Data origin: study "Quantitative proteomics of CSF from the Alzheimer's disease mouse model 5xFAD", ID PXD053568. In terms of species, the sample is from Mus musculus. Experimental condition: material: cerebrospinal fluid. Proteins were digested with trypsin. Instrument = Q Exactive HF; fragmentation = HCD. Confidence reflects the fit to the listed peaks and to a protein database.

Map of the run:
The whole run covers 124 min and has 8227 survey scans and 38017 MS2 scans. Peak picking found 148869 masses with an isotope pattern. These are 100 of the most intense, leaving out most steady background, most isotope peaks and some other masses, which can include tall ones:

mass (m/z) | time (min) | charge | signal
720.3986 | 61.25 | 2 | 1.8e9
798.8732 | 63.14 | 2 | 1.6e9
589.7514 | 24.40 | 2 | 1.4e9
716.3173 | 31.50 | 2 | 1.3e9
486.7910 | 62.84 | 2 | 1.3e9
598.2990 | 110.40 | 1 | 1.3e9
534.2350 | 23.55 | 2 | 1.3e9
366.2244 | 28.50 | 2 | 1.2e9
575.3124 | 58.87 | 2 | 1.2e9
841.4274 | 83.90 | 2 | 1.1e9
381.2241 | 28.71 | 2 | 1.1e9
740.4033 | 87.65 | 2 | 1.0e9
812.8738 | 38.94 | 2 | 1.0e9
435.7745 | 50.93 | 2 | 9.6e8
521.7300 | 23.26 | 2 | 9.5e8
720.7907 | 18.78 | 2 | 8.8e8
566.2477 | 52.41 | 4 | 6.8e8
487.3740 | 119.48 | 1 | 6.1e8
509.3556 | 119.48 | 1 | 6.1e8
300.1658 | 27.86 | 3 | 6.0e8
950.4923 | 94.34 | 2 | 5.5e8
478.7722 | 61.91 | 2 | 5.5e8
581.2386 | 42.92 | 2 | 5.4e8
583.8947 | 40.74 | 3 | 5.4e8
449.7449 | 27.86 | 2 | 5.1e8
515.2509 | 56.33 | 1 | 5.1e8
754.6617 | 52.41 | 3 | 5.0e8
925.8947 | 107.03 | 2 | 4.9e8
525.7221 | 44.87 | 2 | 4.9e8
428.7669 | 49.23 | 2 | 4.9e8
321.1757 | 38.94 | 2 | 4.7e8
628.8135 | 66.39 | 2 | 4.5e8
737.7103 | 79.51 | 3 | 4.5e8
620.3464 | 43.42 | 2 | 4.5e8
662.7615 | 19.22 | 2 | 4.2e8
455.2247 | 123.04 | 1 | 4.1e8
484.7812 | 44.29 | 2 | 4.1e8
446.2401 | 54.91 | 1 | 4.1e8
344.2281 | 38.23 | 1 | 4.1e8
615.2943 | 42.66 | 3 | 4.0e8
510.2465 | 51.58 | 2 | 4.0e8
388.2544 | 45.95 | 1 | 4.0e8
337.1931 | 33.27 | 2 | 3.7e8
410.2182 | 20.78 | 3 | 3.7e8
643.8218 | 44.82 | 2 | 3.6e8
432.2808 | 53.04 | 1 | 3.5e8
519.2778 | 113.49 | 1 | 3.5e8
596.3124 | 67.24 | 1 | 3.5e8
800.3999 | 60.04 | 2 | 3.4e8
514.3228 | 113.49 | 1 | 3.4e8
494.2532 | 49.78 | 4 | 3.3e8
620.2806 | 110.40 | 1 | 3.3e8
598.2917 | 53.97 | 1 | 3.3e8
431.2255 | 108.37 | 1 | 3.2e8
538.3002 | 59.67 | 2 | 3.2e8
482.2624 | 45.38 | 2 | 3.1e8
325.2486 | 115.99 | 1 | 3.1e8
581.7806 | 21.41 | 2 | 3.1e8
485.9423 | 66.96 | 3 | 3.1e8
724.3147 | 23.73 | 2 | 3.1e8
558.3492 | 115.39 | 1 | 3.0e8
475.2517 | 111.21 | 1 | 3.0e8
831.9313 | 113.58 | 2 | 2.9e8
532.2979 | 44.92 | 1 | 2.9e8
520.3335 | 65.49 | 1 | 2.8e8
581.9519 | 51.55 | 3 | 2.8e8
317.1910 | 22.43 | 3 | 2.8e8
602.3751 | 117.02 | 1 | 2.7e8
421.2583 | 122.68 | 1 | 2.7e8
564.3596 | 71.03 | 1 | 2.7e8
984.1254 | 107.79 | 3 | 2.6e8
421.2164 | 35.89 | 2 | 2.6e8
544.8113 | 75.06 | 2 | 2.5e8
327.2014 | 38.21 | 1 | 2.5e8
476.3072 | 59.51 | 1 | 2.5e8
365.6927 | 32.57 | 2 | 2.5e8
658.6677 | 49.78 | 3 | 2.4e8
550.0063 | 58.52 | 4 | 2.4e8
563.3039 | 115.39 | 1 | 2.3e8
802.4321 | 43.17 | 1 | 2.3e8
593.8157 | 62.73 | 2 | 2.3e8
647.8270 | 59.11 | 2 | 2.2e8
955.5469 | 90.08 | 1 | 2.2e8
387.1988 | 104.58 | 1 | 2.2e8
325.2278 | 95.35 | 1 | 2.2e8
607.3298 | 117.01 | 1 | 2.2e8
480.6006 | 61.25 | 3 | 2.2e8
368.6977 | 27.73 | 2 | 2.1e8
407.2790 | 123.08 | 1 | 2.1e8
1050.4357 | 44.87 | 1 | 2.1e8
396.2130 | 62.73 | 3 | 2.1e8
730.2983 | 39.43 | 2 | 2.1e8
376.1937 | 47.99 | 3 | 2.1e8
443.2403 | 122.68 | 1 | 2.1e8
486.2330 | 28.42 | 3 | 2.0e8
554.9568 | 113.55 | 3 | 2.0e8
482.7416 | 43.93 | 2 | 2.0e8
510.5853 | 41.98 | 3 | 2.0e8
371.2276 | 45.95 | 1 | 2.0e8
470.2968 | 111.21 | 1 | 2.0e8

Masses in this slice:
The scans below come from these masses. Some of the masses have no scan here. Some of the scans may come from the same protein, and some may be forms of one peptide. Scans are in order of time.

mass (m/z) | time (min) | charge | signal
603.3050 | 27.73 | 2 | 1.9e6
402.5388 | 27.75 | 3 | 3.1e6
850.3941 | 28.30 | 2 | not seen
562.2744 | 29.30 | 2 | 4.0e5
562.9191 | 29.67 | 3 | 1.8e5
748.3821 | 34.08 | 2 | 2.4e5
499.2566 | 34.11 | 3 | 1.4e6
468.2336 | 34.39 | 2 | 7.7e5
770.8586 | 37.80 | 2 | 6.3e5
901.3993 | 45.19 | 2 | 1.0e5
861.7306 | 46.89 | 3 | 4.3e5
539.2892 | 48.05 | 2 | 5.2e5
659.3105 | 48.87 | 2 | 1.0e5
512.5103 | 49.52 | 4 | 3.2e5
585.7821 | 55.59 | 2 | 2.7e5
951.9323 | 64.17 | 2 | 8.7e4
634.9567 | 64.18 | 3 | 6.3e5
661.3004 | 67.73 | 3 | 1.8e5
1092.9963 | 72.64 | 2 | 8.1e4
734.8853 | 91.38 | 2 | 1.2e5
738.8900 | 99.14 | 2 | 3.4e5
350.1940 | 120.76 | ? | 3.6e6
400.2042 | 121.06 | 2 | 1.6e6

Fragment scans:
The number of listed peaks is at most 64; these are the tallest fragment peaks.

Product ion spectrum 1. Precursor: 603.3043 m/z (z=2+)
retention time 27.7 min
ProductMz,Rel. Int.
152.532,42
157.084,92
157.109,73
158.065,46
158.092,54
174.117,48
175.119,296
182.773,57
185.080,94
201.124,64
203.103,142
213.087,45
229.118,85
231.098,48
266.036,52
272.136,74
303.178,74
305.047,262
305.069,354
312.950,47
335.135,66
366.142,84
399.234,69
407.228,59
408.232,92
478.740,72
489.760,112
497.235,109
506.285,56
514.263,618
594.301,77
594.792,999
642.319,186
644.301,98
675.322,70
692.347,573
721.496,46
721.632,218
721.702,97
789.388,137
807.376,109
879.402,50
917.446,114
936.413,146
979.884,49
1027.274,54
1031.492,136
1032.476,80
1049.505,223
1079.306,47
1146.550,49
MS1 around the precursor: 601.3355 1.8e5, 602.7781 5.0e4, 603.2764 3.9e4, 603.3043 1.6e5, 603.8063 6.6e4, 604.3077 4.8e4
Fragment annotation: 157.109 = y1-H2O, 158.092 = y1-NH3, 175.119 = y1, 272.136 = y2-NH3, 399.234 = b3, 497.235 = b4-NH3, 514.263 = b4, 594.301 = parent-H2O^2, 594.792 = parent-NH3^2, 642.319 = b5, 675.322 = y5-NH3, 692.347 = y5, 789.388 = b6, 807.376 = y6, 917.446 = b7, 936.413 = y7, 1031.492 = b8, 1032.476 = y8-NH3, 1049.505 = y8
Ranking: {"RLEDQFQNR": "99%"}
From: Receptor-type tyrosine-protein phosphatase N2 (Ptprn2, P80560)

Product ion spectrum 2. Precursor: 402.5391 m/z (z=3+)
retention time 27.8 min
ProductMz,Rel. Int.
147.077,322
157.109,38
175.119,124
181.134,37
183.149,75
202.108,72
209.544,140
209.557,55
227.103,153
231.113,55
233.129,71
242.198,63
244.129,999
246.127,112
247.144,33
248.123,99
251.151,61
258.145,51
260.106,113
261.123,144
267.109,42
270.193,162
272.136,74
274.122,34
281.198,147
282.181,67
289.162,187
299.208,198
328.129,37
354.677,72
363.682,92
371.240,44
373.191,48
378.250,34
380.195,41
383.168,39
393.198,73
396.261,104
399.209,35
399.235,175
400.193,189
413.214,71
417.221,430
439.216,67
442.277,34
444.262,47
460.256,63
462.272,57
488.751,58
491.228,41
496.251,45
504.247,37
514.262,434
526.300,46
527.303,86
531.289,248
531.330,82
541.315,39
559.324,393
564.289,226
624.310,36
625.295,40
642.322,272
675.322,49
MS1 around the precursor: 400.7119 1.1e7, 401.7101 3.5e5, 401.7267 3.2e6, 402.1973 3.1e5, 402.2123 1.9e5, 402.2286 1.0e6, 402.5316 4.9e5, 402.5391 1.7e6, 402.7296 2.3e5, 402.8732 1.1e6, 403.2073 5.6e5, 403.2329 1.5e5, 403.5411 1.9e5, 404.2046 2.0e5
The same neutral mass as scan 1, at another charge and at about the same time. Recurring here: that scan's b3, b4, b5 and y1.
Fragment annotation: 157.109 = y1-H2O, 175.119 = y1, 242.198 = a2, 270.193 = b2, 272.136 = y2-NH3, 289.162 = y2, 371.240 = a3, 399.209 = y3-H2O, 399.235 = b3, 400.193 = y3-NH3, 417.221 = y3, 496.251 = b4-H2O, 514.262 = b4, 564.289 = y4, 624.310 = b5-H2O, 625.295 = b5-NH3, 642.322 = b5, 675.322 = y5-NH3
Ranking: {"RLEDQFQNR": "99%"}
From: Receptor-type tyrosine-protein phosphatase N2 (Ptprn2, P80560)

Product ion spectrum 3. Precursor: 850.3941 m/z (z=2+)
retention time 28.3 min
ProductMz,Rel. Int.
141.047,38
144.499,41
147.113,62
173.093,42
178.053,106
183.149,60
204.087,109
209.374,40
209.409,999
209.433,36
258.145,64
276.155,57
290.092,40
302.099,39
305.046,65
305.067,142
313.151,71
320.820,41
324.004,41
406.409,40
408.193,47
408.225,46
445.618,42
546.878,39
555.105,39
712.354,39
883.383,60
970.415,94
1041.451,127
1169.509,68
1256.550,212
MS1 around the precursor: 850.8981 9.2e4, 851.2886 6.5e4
Fragment annotation: 147.113 = y1, 173.093 = b2, 313.151 = b4-H2O, 408.193 = y3, 712.354 = b8-H2O, 883.383 = y8, 970.415 = y9, 1041.451 = y10, 1169.509 = y11, 1256.550 = y12
Ranking: {"ATASLSQASSEGTTTC[+57.0215]K": "99%"}
From: Gamma-interferon-inducible lysosomal thiol reductase (Ifi30, Q9ESY9)

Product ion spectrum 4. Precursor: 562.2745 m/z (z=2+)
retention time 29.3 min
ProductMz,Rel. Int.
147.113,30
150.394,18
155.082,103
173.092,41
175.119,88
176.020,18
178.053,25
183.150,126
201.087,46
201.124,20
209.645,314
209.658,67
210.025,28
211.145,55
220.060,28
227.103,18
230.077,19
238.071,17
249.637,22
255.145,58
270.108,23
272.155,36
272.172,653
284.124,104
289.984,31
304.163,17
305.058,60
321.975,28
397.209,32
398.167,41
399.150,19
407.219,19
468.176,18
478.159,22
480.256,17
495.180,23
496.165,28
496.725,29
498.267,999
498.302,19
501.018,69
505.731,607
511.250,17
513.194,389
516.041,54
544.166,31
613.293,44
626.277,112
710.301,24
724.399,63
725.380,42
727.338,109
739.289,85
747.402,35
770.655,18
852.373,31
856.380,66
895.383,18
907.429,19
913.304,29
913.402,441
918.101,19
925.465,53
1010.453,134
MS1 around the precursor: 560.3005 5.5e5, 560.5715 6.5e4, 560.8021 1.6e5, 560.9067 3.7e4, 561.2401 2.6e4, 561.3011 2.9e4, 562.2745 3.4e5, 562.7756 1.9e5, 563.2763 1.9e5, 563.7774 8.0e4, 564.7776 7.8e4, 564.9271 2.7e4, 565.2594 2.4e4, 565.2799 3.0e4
Fragment annotation: 155.082 = int(PG), 175.119 = y1, 183.150 = a2, 211.145 = b2, 227.103 = int(PE), 230.077 = int(ND), 255.145 = y2-NH3, 272.172 = y2, 284.124 = int(PGE), 397.209 = b4, 398.167 = int(PGEN), 480.256 = y4-H2O, 496.725 = y9-H2O^2, 498.267 = y4, 505.731 = y9^2, 511.250 = b5, 513.194 = int(PGEND), 613.293 = y5, 626.277 = b6, 727.338 = y6, 852.373 = b8, 856.380 = y7, 895.383 = y8-H2O, 913.402 = y8, 1010.453 = y9
Ranking: {"LPGENDPEPR": "99%"}
From: Receptor-type tyrosine-protein phosphatase N2 (Ptprn2, P80560)

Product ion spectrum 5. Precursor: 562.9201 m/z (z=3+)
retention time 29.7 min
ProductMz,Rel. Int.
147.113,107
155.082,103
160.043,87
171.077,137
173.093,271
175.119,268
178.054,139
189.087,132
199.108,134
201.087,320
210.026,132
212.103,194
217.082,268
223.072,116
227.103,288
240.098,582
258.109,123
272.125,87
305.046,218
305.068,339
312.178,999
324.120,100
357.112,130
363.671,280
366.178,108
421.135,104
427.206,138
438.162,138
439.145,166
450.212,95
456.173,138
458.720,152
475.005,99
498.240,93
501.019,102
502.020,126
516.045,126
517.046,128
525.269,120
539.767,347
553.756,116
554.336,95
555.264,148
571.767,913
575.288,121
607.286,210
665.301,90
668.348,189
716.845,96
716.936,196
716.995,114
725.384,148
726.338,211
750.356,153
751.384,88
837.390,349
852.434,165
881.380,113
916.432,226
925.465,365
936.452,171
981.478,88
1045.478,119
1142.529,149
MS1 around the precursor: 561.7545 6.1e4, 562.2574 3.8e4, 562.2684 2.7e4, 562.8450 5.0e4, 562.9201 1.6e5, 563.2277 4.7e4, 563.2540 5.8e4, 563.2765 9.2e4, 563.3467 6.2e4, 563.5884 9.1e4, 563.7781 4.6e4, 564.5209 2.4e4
Fragment annotation: 175.119 = y1, 240.098 = b2-H2O, 258.109 = b2, 312.178 = y2, 427.206 = y3, 456.173 = b4-H2O, 458.720 = y7^2, 539.767 = y9-CH4SO^2, 555.264 = y4, 571.767 = y9^2, 575.288 = y10-CH4SO^2, 607.286 = y10^2, 668.348 = y5, 751.384 = y6-CH4SO, 852.434 = y7-CH4SO, 916.432 = y7, 981.478 = y8-CH4SO, 1045.478 = y8, 1142.529 = y9
Ranking: {"EQTDAPETM[+15.9949]LQDHR": "99%"}
From: Receptor-type tyrosine-protein phosphatase N2 (Ptprn2, P80560)

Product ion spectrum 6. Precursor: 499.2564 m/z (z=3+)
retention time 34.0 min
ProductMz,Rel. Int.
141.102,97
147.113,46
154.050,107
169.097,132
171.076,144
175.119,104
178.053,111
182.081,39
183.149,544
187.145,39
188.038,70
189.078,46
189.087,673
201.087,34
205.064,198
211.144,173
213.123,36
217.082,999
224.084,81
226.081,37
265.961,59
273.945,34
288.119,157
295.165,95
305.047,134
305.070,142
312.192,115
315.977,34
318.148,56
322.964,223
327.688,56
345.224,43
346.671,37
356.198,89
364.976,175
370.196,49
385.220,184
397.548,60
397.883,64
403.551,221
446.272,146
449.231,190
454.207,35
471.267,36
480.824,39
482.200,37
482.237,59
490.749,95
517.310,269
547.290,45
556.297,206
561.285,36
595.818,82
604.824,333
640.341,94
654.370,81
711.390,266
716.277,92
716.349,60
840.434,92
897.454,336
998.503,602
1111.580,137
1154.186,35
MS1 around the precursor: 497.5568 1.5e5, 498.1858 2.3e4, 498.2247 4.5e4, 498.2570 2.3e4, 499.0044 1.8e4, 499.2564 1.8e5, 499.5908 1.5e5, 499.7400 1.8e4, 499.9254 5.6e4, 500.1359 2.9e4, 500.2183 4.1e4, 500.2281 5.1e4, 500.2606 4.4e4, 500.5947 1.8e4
Fragment annotation: 141.102 = int(AP-CO), 169.097 = int(AP), 175.119 = y1, 183.149 = int(PI-CO), 189.087 = a2, 201.087 = int(EA), 211.144 = int(PI), 217.082 = b2, 288.119 = b3, 312.192 = int(PIT), 327.688 = y6^2, 345.224 = y3, 356.198 = y7^2, 403.551 = y12^3, 446.272 = y4, 449.231 = y9^2, 490.749 = y10-H2O^2, 517.310 = y5, 547.290 = y11-H2O^2, 556.297 = y11^2, 595.818 = y12-H2O^2, 604.824 = y12^2, 640.341 = y13^2, 654.370 = y6, 711.390 = y7, 840.434 = y8, 897.454 = y9, 998.503 = y10, 1111.580 = y11
Ranking: {"SEAPITGEGHATGIR": "99%"}
From: Seizure protein 6 (Sez6, Q7TSK2)

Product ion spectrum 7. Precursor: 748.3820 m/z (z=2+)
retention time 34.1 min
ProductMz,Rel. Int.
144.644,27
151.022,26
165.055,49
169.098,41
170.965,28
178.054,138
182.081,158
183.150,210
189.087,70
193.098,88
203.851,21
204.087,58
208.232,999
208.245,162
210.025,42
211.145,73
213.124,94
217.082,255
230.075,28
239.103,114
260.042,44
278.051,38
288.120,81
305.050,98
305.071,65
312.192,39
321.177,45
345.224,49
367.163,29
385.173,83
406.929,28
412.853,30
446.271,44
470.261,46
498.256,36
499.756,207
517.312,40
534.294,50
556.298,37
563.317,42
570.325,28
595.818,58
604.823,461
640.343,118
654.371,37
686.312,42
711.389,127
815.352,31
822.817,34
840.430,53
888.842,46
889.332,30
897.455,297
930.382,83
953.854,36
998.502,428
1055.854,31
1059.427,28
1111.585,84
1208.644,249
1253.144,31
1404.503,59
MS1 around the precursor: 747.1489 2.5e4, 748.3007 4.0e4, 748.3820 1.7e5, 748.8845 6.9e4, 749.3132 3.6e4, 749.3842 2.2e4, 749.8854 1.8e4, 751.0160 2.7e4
Same neutral mass as scan 6, in a different charge state and at about the same time. Recurring here: scan 6's y7, y8, y9, y10, y11, y11^2, y12^2 and y13^2.
Fragment annotation: 169.098 = int(AP), 183.150 = int(PI-CO), 189.087 = a2, 211.145 = int(PI), 217.082 = b2, 288.120 = b3, 312.192 = int(PIT), 345.224 = y3, 367.163 = b4-H2O, 385.173 = b4, 446.271 = y4, 470.261 = a5, 498.256 = b5, 499.756 = y10^2, 517.312 = y5, 556.298 = y11^2, 595.818 = y12-H2O^2, 604.823 = y12^2, 640.343 = y13^2, 654.371 = y6, 711.389 = y7, 840.430 = y8, 897.455 = y9, 998.502 = y10, 1111.585 = y11, 1208.644 = y12
Ranking: {"SEAPITGEGHATGIR": "99%"}
From: Seizure protein 6 (Sez6, Q7TSK2)

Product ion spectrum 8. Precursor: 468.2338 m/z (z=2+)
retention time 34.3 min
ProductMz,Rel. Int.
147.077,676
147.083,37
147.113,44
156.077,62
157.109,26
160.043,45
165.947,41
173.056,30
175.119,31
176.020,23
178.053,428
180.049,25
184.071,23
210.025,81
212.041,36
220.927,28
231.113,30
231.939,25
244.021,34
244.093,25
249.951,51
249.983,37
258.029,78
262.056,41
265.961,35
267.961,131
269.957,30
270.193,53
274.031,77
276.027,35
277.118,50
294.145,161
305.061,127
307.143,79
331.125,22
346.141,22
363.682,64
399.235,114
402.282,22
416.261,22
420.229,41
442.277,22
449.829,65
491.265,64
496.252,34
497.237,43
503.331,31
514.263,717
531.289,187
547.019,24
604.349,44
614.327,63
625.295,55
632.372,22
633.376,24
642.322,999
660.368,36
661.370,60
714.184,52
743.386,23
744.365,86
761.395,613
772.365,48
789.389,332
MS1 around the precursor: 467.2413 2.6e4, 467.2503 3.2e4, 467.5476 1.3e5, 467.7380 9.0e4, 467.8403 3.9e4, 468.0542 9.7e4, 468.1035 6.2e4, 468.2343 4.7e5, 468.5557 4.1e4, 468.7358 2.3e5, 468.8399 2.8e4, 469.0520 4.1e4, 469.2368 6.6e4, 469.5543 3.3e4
Against scan 1, the neutral mass is about 270.14 Da lighter. The peaks in common include scan 1's b3, b4, b5 and b6.
Fragment annotation: 147.077 = y1, 244.093 = int(DQ), 270.193 = b2, 277.118 = y2-NH3, 294.145 = y2, 399.235 = b3, 496.252 = b4-H2O, 497.237 = b4-NH3, 514.263 = b4, 614.327 = a5, 625.295 = b5-NH3, 642.322 = b5, 761.395 = a6, 772.365 = b6-NH3, 789.389 = b6
Ranking: {"RLEDQFQ": "98%"}
From: Receptor-type tyrosine-protein phosphatase N2 (Ptprn2, P80560)

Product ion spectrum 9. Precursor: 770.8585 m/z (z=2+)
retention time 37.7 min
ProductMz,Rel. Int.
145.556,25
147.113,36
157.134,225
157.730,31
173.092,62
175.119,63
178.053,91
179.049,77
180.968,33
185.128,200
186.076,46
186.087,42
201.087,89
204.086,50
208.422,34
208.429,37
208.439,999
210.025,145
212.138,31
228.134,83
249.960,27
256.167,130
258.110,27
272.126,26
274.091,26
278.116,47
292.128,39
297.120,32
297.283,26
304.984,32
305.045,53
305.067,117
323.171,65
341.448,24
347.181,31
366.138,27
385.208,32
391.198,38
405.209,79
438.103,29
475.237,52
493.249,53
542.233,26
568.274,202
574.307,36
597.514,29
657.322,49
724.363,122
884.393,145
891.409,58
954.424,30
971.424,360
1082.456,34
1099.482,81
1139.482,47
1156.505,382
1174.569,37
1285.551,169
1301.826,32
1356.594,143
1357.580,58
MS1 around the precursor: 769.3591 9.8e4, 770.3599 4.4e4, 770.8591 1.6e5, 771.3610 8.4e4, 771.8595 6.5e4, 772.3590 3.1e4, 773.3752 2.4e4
Fragment annotation: 157.134 = a2, 173.092 = int(AE-CO), 175.119 = y1, 185.128 = b2, 186.087 = int(GQ), 201.087 = int(AE), 256.167 = b3, 258.110 = int(AEG), 385.208 = b4, 405.209 = y3, 568.274 = y4, 657.322 = b7, 724.363 = y6, 884.393 = y7, 971.424 = y8, 1082.456 = y9-NH3, 1099.482 = y9, 1139.482 = y10-NH3, 1156.505 = y10, 1285.551 = y11, 1356.594 = y12
Ranking: {"ALAEGQSC[+57.0215]GVYTER": "99%"}
From: Insulin-like growth factor-binding protein 5 (Igfbp5, Q07079)

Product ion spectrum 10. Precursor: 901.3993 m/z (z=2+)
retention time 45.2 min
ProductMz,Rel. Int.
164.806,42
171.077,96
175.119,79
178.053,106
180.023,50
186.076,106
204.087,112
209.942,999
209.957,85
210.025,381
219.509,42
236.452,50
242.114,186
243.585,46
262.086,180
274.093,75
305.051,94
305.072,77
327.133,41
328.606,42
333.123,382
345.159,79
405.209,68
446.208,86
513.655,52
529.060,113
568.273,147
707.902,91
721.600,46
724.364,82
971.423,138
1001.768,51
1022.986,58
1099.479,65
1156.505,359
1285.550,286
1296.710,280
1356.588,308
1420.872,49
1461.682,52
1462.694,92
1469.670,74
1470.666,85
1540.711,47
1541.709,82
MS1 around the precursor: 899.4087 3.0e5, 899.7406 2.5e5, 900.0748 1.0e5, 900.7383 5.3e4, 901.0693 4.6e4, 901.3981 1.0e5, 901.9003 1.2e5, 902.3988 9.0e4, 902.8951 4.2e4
Relative to scan 9, the neutral mass is about 261.08 Da heavier. Shared peaks include scan 9's y3, y4, y6, y8, y9, y10, y11 and y12. Shifted by that mass: scan 9's b2 to 446.208 (b4 here).
Fragment annotation: 175.119 = y1, 262.086 = b2, 333.123 = b3, 345.159 = int(C[+57.0215]AL), 405.209 = y3, 446.208 = b4, 568.273 = y4, 724.364 = y6, 971.423 = y8, 1099.479 = y9, 1156.505 = y10, 1285.550 = y11, 1356.588 = y12, 1469.670 = y13, 1470.666 = y13+i, 1540.711 = y14, 1541.709 = y14+i
Ranking: {"TC[+57.0215]ALAEGQSC[+57.0215]GVYTER": "99%"}
From: Insulin-like growth factor-binding protein 5 (Igfbp5, Q07079)

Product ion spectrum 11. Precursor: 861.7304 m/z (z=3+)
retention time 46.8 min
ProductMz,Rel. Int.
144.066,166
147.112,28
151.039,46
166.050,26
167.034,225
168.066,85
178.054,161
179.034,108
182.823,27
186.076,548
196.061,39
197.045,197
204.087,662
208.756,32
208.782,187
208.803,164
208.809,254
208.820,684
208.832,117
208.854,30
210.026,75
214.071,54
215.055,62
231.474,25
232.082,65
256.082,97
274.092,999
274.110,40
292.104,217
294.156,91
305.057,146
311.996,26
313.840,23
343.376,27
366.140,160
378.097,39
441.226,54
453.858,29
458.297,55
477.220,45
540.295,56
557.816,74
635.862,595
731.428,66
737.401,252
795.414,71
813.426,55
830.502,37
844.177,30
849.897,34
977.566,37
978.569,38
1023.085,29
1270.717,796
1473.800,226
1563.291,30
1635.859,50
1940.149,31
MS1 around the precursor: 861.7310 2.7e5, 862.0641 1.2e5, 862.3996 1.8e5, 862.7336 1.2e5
Fragment annotation: 144.066 = oxonium HexNAc fragment, 147.112 = y1, 168.066 = oxonium HexNAc-2H2O, 186.076 = oxonium HexNAc-H2O, 204.087 = oxonium HexNAc, 274.092 = oxonium NeuAc-H2O, 292.104 = oxonium NeuAc, 294.156 = b3, 366.140 = oxonium HexHexNAc, 441.226 = b4, 458.297 = y4, 540.295 = b5, 557.816 = y10^2, 635.862 = Y0^2, 731.428 = y7, 737.401 = Y1^2, 795.414 = b8-H2O, 813.426 = b8, 830.502 = y8, 977.566 = y9, 978.569 = y9+i, 1270.717 = Y0, 1473.800 = Y1
Ranking: {"GVHFVTTAPTLK with O-linked sugar of composition HexNAc2Hex2NeuAc2 (+1312.455 Da) (unlocalised)": "90%"}
From: Seizure protein 6 (Sez6, Q7TSK2)

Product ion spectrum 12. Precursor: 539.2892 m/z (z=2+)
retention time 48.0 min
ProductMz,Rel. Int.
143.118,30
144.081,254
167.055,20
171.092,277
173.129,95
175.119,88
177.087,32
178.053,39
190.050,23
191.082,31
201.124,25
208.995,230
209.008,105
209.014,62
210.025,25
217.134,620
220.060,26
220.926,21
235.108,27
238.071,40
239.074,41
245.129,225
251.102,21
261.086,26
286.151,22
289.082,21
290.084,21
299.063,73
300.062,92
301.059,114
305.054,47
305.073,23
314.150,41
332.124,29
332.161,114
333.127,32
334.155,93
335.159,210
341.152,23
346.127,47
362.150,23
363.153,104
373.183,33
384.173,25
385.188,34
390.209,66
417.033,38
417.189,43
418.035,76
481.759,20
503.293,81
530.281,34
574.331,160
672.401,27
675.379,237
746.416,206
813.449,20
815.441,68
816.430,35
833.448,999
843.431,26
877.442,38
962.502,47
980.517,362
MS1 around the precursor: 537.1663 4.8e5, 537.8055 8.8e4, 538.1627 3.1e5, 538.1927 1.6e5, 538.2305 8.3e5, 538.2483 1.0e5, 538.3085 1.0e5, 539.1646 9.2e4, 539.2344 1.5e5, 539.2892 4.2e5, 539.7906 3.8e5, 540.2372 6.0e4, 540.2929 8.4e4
Fragment annotation: 173.129 = int(LS-CO), 175.119 = y1, 201.124 = int(LS), 217.134 = a2, 235.108 = int(FS), 245.129 = b2, 286.151 = y2-NH3, 314.150 = b3-H2O, 332.161 = b3, 373.183 = y3-NH3, 385.188 = b4-H2O, 390.209 = y3, 481.759 = y9-H2O^2, 503.293 = y4, 530.281 = parent-H2O^2, 574.331 = y5, 675.379 = y6, 746.416 = y7, 815.441 = y8-H2O, 833.448 = y8, 962.502 = y9-H2O, 980.517 = y9
Ranking: {"PFSATALSQR": "99%"}
From: Receptor-type tyrosine-protein phosphatase N2 (Ptprn2, P80560)

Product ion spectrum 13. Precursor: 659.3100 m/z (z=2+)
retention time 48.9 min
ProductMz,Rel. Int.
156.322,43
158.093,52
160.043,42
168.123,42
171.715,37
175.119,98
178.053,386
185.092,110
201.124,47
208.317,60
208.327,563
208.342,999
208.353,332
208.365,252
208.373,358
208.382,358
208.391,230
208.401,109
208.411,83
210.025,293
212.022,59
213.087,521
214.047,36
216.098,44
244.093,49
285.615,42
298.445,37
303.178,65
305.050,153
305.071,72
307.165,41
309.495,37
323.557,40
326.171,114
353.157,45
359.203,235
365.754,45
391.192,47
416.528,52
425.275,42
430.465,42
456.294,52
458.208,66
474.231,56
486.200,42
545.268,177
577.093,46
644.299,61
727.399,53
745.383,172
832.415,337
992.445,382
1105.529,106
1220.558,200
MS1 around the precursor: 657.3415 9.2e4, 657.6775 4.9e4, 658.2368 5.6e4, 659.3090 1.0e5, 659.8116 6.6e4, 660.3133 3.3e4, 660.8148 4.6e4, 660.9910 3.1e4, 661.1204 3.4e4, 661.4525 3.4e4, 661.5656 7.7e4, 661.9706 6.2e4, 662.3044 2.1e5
Fragment annotation: 158.093 = y1-NH3, 175.119 = y1, 185.092 = a2, 213.087 = b2, 326.171 = b3, 359.203 = y3, 458.208 = a4, 474.231 = y4, 486.200 = b4, 545.268 = y5, 745.383 = y7, 832.415 = y8, 992.445 = y9, 1105.529 = y10, 1220.558 = y11
Ranking: {"PDIC[+57.0215]SSIADSPR": "99%"}
From: Gamma-interferon-inducible lysosomal thiol reductase (Ifi30, Q9ESY9)

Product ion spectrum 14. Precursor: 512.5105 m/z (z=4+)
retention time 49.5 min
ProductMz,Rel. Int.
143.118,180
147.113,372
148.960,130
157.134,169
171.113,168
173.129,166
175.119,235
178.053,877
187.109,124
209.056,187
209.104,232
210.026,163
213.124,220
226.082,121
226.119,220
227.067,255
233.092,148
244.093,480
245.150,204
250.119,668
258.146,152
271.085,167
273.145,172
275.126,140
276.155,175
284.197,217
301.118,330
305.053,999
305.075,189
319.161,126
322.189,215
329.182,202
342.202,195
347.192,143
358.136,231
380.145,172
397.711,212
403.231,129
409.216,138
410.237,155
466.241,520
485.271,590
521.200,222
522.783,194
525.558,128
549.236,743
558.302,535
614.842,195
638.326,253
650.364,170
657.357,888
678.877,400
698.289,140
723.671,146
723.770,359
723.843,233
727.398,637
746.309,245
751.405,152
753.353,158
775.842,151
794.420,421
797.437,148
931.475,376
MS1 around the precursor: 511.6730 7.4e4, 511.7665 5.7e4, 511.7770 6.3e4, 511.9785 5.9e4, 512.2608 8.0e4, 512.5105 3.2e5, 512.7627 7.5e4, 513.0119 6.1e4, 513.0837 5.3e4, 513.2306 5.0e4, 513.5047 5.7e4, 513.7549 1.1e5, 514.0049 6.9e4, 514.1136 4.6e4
Fragment annotation: -
Ranking: no confident match

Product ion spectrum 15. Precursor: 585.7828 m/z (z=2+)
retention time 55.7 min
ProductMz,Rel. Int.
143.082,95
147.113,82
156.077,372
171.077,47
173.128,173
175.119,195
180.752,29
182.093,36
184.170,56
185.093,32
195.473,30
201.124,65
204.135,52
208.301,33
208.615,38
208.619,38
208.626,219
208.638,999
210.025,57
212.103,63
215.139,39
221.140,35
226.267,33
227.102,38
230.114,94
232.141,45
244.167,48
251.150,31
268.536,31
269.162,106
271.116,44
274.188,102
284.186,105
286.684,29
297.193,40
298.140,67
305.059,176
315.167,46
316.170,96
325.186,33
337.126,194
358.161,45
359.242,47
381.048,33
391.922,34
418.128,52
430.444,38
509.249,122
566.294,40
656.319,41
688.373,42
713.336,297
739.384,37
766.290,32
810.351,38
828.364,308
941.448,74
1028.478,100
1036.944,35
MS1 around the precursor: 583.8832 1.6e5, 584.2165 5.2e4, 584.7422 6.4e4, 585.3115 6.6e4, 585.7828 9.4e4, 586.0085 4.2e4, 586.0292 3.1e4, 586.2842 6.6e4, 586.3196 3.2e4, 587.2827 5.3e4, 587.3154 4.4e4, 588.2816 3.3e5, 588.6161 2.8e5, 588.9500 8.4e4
Fragment annotation: 143.082 = b2, 175.119 = y1, 212.103 = b3-H2O, 230.114 = b3, 232.141 = y2, 325.186 = b4-H2O, 509.249 = y4, 656.319 = y5, 713.336 = y6, 810.351 = y7-H2O, 828.364 = y7, 941.448 = y8, 1028.478 = y9
Ranking: {"AASLDGFYNGR": "99%"}
From: Seizure protein 6 (Sez6, Q7TSK2)

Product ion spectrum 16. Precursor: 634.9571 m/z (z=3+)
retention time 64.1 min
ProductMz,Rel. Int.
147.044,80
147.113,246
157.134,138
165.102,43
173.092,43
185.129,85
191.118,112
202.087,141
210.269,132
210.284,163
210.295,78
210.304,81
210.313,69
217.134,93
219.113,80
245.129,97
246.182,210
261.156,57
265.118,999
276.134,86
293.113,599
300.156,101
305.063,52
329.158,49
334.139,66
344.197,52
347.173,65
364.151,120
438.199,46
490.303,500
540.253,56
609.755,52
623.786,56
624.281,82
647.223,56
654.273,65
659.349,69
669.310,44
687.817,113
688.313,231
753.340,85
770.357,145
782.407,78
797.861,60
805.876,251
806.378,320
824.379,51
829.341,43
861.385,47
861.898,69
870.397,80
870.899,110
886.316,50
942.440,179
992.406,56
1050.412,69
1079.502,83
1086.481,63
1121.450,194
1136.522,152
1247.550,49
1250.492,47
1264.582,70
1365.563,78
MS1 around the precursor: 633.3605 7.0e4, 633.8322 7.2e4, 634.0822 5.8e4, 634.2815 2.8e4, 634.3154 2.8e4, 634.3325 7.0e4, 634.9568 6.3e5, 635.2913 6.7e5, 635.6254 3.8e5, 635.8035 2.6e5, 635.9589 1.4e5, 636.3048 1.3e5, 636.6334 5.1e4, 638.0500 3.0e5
Fragment annotation: 147.113 = y1, 191.118 = int(AF-CO), 217.134 = int(PF-CO), 219.113 = int(AF), 245.129 = int(PF), 246.182 = y2, 265.118 = a2, 276.134 = int(FQ), 293.113 = b2, 344.197 = int(PFV), 347.173 = int(AFQ), 364.151 = b3, 490.303 = y4, 540.253 = y8^2, 623.786 = y10-H2O^2, 624.281 = y10-NH3^2, 687.817 = y11-H2O^2, 688.313 = y11-NH3^2, 770.357 = y12^2, 782.407 = y6, 805.876 = y13^2, 806.378 = y13^2+i, 829.341 = b13^2, 861.385 = y14-H2O^2, 870.397 = y14^2, 870.899 = y14^2+i, 942.440 = y7, 1079.502 = y8, 1121.450 = b9, 1136.522 = y9, 1247.550 = y10-NH3, 1264.582 = y10
Ranking: {"YEAFQQGHC[+57.0215]YEPFVK": "99%"}
From: Seizure protein 6 (Sez6, Q7TSK2)

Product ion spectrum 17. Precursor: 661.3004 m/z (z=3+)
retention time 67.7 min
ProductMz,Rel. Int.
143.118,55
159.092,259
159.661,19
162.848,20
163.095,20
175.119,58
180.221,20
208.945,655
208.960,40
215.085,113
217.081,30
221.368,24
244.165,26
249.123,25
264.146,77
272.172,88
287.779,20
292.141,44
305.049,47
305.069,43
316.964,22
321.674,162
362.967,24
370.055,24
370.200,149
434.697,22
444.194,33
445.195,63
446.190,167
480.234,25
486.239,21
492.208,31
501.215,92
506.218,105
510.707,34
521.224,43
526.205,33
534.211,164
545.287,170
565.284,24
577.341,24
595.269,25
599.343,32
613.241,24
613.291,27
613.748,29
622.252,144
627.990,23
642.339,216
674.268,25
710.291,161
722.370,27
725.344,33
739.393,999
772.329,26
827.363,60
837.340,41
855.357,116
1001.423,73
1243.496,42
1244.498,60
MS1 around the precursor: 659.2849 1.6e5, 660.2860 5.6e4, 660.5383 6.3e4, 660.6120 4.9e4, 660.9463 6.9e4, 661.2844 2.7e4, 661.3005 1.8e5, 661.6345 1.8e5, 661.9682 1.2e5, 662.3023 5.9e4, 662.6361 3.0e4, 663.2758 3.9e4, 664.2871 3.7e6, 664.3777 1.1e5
Fragment annotation: 159.092 = imm. W, 175.119 = y1, 215.085 = a2, 292.141 = int(PGH), 321.674 = y5^2, 370.200 = y6^2, 506.218 = a5, 521.224 = b9^2, 526.205 = int(HWSD), 534.211 = b5, 545.287 = y4, 565.284 = int(PPPIC[+57.0215]), 613.241 = b11-H2O^2, 613.748 = b11-H2O^2+i, 622.252 = b11^2, 642.339 = y5, 710.291 = int(PSHWSD), 722.370 = y6-NH3, 739.393 = y6, 827.363 = a8, 837.340 = b8-H2O, 855.357 = b8, 1243.496 = b11, 1244.498 = b11+i
Ranking: {"C[+39.9949]VPGHPSHWSDPPPIC[+57.0215]R": "35%"}
From: Seizure protein 6 (Sez6, Q7TSK2), if the peptide is right

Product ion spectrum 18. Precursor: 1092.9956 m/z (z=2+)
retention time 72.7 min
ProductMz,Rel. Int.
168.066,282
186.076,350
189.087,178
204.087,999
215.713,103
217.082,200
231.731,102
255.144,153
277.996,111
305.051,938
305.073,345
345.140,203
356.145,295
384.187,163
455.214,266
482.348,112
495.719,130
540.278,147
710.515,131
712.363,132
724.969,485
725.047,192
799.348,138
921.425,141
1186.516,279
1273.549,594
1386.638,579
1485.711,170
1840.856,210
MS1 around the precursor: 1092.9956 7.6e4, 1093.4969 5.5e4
Fragment annotation: 189.087 = a2, 217.082 = b2, 255.144 = y2, 345.140 = b3, 356.145 = int(PEE), 384.187 = y3, 455.214 = int(PEEV), 540.278 = y5, 712.363 = y7, 799.348 = b7, 1186.516 = y11, 1273.549 = y12, 1386.638 = y13, 1485.711 = y14, 1840.856 = y17
Ranking: {"SEQPEEVLSSEEETAGVEHV": "99%"}
From: Receptor-type tyrosine-protein phosphatase N2 (Ptprn2, P80560)

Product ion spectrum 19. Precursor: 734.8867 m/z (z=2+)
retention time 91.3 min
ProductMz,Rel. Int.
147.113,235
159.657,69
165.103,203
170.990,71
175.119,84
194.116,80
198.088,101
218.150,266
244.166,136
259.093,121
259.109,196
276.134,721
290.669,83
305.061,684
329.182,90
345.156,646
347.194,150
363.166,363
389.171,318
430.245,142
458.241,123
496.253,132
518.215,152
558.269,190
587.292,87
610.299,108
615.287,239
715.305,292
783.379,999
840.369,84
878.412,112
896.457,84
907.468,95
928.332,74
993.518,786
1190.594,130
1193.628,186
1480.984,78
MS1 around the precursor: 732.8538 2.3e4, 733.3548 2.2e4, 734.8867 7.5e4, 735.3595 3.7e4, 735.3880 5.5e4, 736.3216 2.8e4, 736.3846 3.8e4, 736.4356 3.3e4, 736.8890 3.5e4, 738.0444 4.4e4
Fragment annotation: 259.109 = b2-NH3, 276.134 = b2, 329.182 = int(QSL), 345.156 = b3-H2O, 363.166 = b3, 458.241 = b4-H2O, 558.269 = y5, 615.287 = y6, 783.379 = y8, 896.457 = y9, 993.518 = y10, 1193.628 = y12
Ranking: {"FQSLPLPAGPGTFH": "99%"}
From: Seizure protein 6 (Sez6, Q7TSK2)

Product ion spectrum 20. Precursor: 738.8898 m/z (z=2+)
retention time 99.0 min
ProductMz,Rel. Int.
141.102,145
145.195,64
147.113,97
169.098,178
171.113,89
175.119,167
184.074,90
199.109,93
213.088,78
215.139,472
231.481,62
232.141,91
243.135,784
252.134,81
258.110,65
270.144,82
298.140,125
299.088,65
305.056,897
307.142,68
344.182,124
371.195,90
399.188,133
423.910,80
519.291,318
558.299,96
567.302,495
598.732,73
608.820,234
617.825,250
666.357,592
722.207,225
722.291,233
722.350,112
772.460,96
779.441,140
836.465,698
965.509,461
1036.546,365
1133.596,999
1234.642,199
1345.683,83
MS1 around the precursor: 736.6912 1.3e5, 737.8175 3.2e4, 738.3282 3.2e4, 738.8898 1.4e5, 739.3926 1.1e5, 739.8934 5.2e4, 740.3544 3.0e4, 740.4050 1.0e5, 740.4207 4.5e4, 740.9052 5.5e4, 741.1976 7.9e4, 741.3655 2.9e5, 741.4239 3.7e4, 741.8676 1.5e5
Fragment annotation: 141.102 = int(PA-CO), 169.098 = int(PA), 171.113 = int(GL), 175.119 = y1, 199.109 = int(TP), 215.139 = a2, 232.141 = y2, 243.135 = b2, 252.134 = int(TPA-H2O), 258.110 = int(AEG), 270.144 = int(TPA), 298.140 = int(PAE), 344.182 = b3, 371.195 = int(AEGL), 399.188 = int(ETPA), 519.291 = y5, 558.299 = y11-H2O^2, 567.302 = y11^2, 608.820 = y12-H2O^2, 617.825 = y12^2, 666.357 = y6, 779.441 = y7, 836.465 = y8, 965.509 = y9, 1036.546 = y10, 1133.596 = y11, 1234.642 = y12, 1345.683 = y13-H2O
Ranking: {"LETPAEGLFSSLGR": "99%"}
From: Insulin-like growth factor-binding protein complex acid labile subunit (Igfals, P70389)

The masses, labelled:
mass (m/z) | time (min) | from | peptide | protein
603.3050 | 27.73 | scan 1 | RLEDQFQNR | Ptprn2
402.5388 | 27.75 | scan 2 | RLEDQFQNR | Ptprn2
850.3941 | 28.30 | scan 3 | ATASLSQASSEGTTTC[+57.0215]K | Ifi30
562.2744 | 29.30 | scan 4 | LPGENDPEPR | Ptprn2
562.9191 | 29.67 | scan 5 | EQTDAPETM[+15.9949]LQDHR | Ptprn2
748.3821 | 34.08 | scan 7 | SEAPITGEGHATGIR | Sez6
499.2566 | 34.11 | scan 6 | SEAPITGEGHATGIR | Sez6
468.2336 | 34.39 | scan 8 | RLEDQFQ | Ptprn2
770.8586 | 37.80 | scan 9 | ALAEGQSC[+57.0215]GVYTER | Igfbp5
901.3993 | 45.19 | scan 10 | TC[+57.0215]ALAEGQSC[+57.0215]GVYTER | Igfbp5
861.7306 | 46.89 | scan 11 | GVHFVTTAPTLK and O-linked sugar of composition HexNAc2Hex2NeuAc2 (+1312.455 Da), position not fixed by the fragments | Sez6
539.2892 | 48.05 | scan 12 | PFSATALSQR | Ptprn2
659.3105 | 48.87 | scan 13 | PDIC[+57.0215]SSIADSPR | Ifi30
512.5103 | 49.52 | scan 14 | unassigned | -
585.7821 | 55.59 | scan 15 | AASLDGFYNGR | Sez6
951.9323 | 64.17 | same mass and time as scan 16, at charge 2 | YEAFQQGHC[+57.0215]YEPFVK | Sez6
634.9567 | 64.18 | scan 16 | YEAFQQGHC[+57.0215]YEPFVK | Sez6
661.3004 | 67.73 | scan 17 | C[+39.9949]VPGHPSHWSDPPPIC[+57.0215]R (only a guess) | Sez6, if the peptide is right
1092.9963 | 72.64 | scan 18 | SEQPEEVLSSEEETAGVEHV | Ptprn2
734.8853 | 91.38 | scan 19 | FQSLPLPAGPGTFH | Sez6
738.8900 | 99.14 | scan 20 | LETPAEGLFSSLGR | Igfals
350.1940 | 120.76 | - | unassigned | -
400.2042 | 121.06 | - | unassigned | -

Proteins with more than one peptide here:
- Scans 1, 2, 4, 5, 8, 12 and 18: 6 peptides of Receptor-type tyrosine-protein phosphatase N2 (Ptprn2, P80560). These scans cover residues 250-259, 271-280, 353-366, 414-433 and 455-463 of its 1001 residues.
- Scans 3 and 13: 2 peptides of Gamma-interferon-inducible lysosomal thiol reductase (Ifi30, Q9ESY9). These scans cover residues 25-41 and 232-243 of its 248 residues.
- Scans 6, 7, 11, 15, 16 and 19: 5 peptides of Seizure protein 6 (Sez6, Q7TSK2). These scans cover residues 22-36, 54-65, 331-344, 521-535 and 894-904 of its 991 residues. Scan 17 may belong here too.
- Scans 9 and 10: 2 peptides of Insulin-like growth factor-binding protein 5 (Igfbp5, Q07079). These scans cover residues 57-72 of its 271 residues.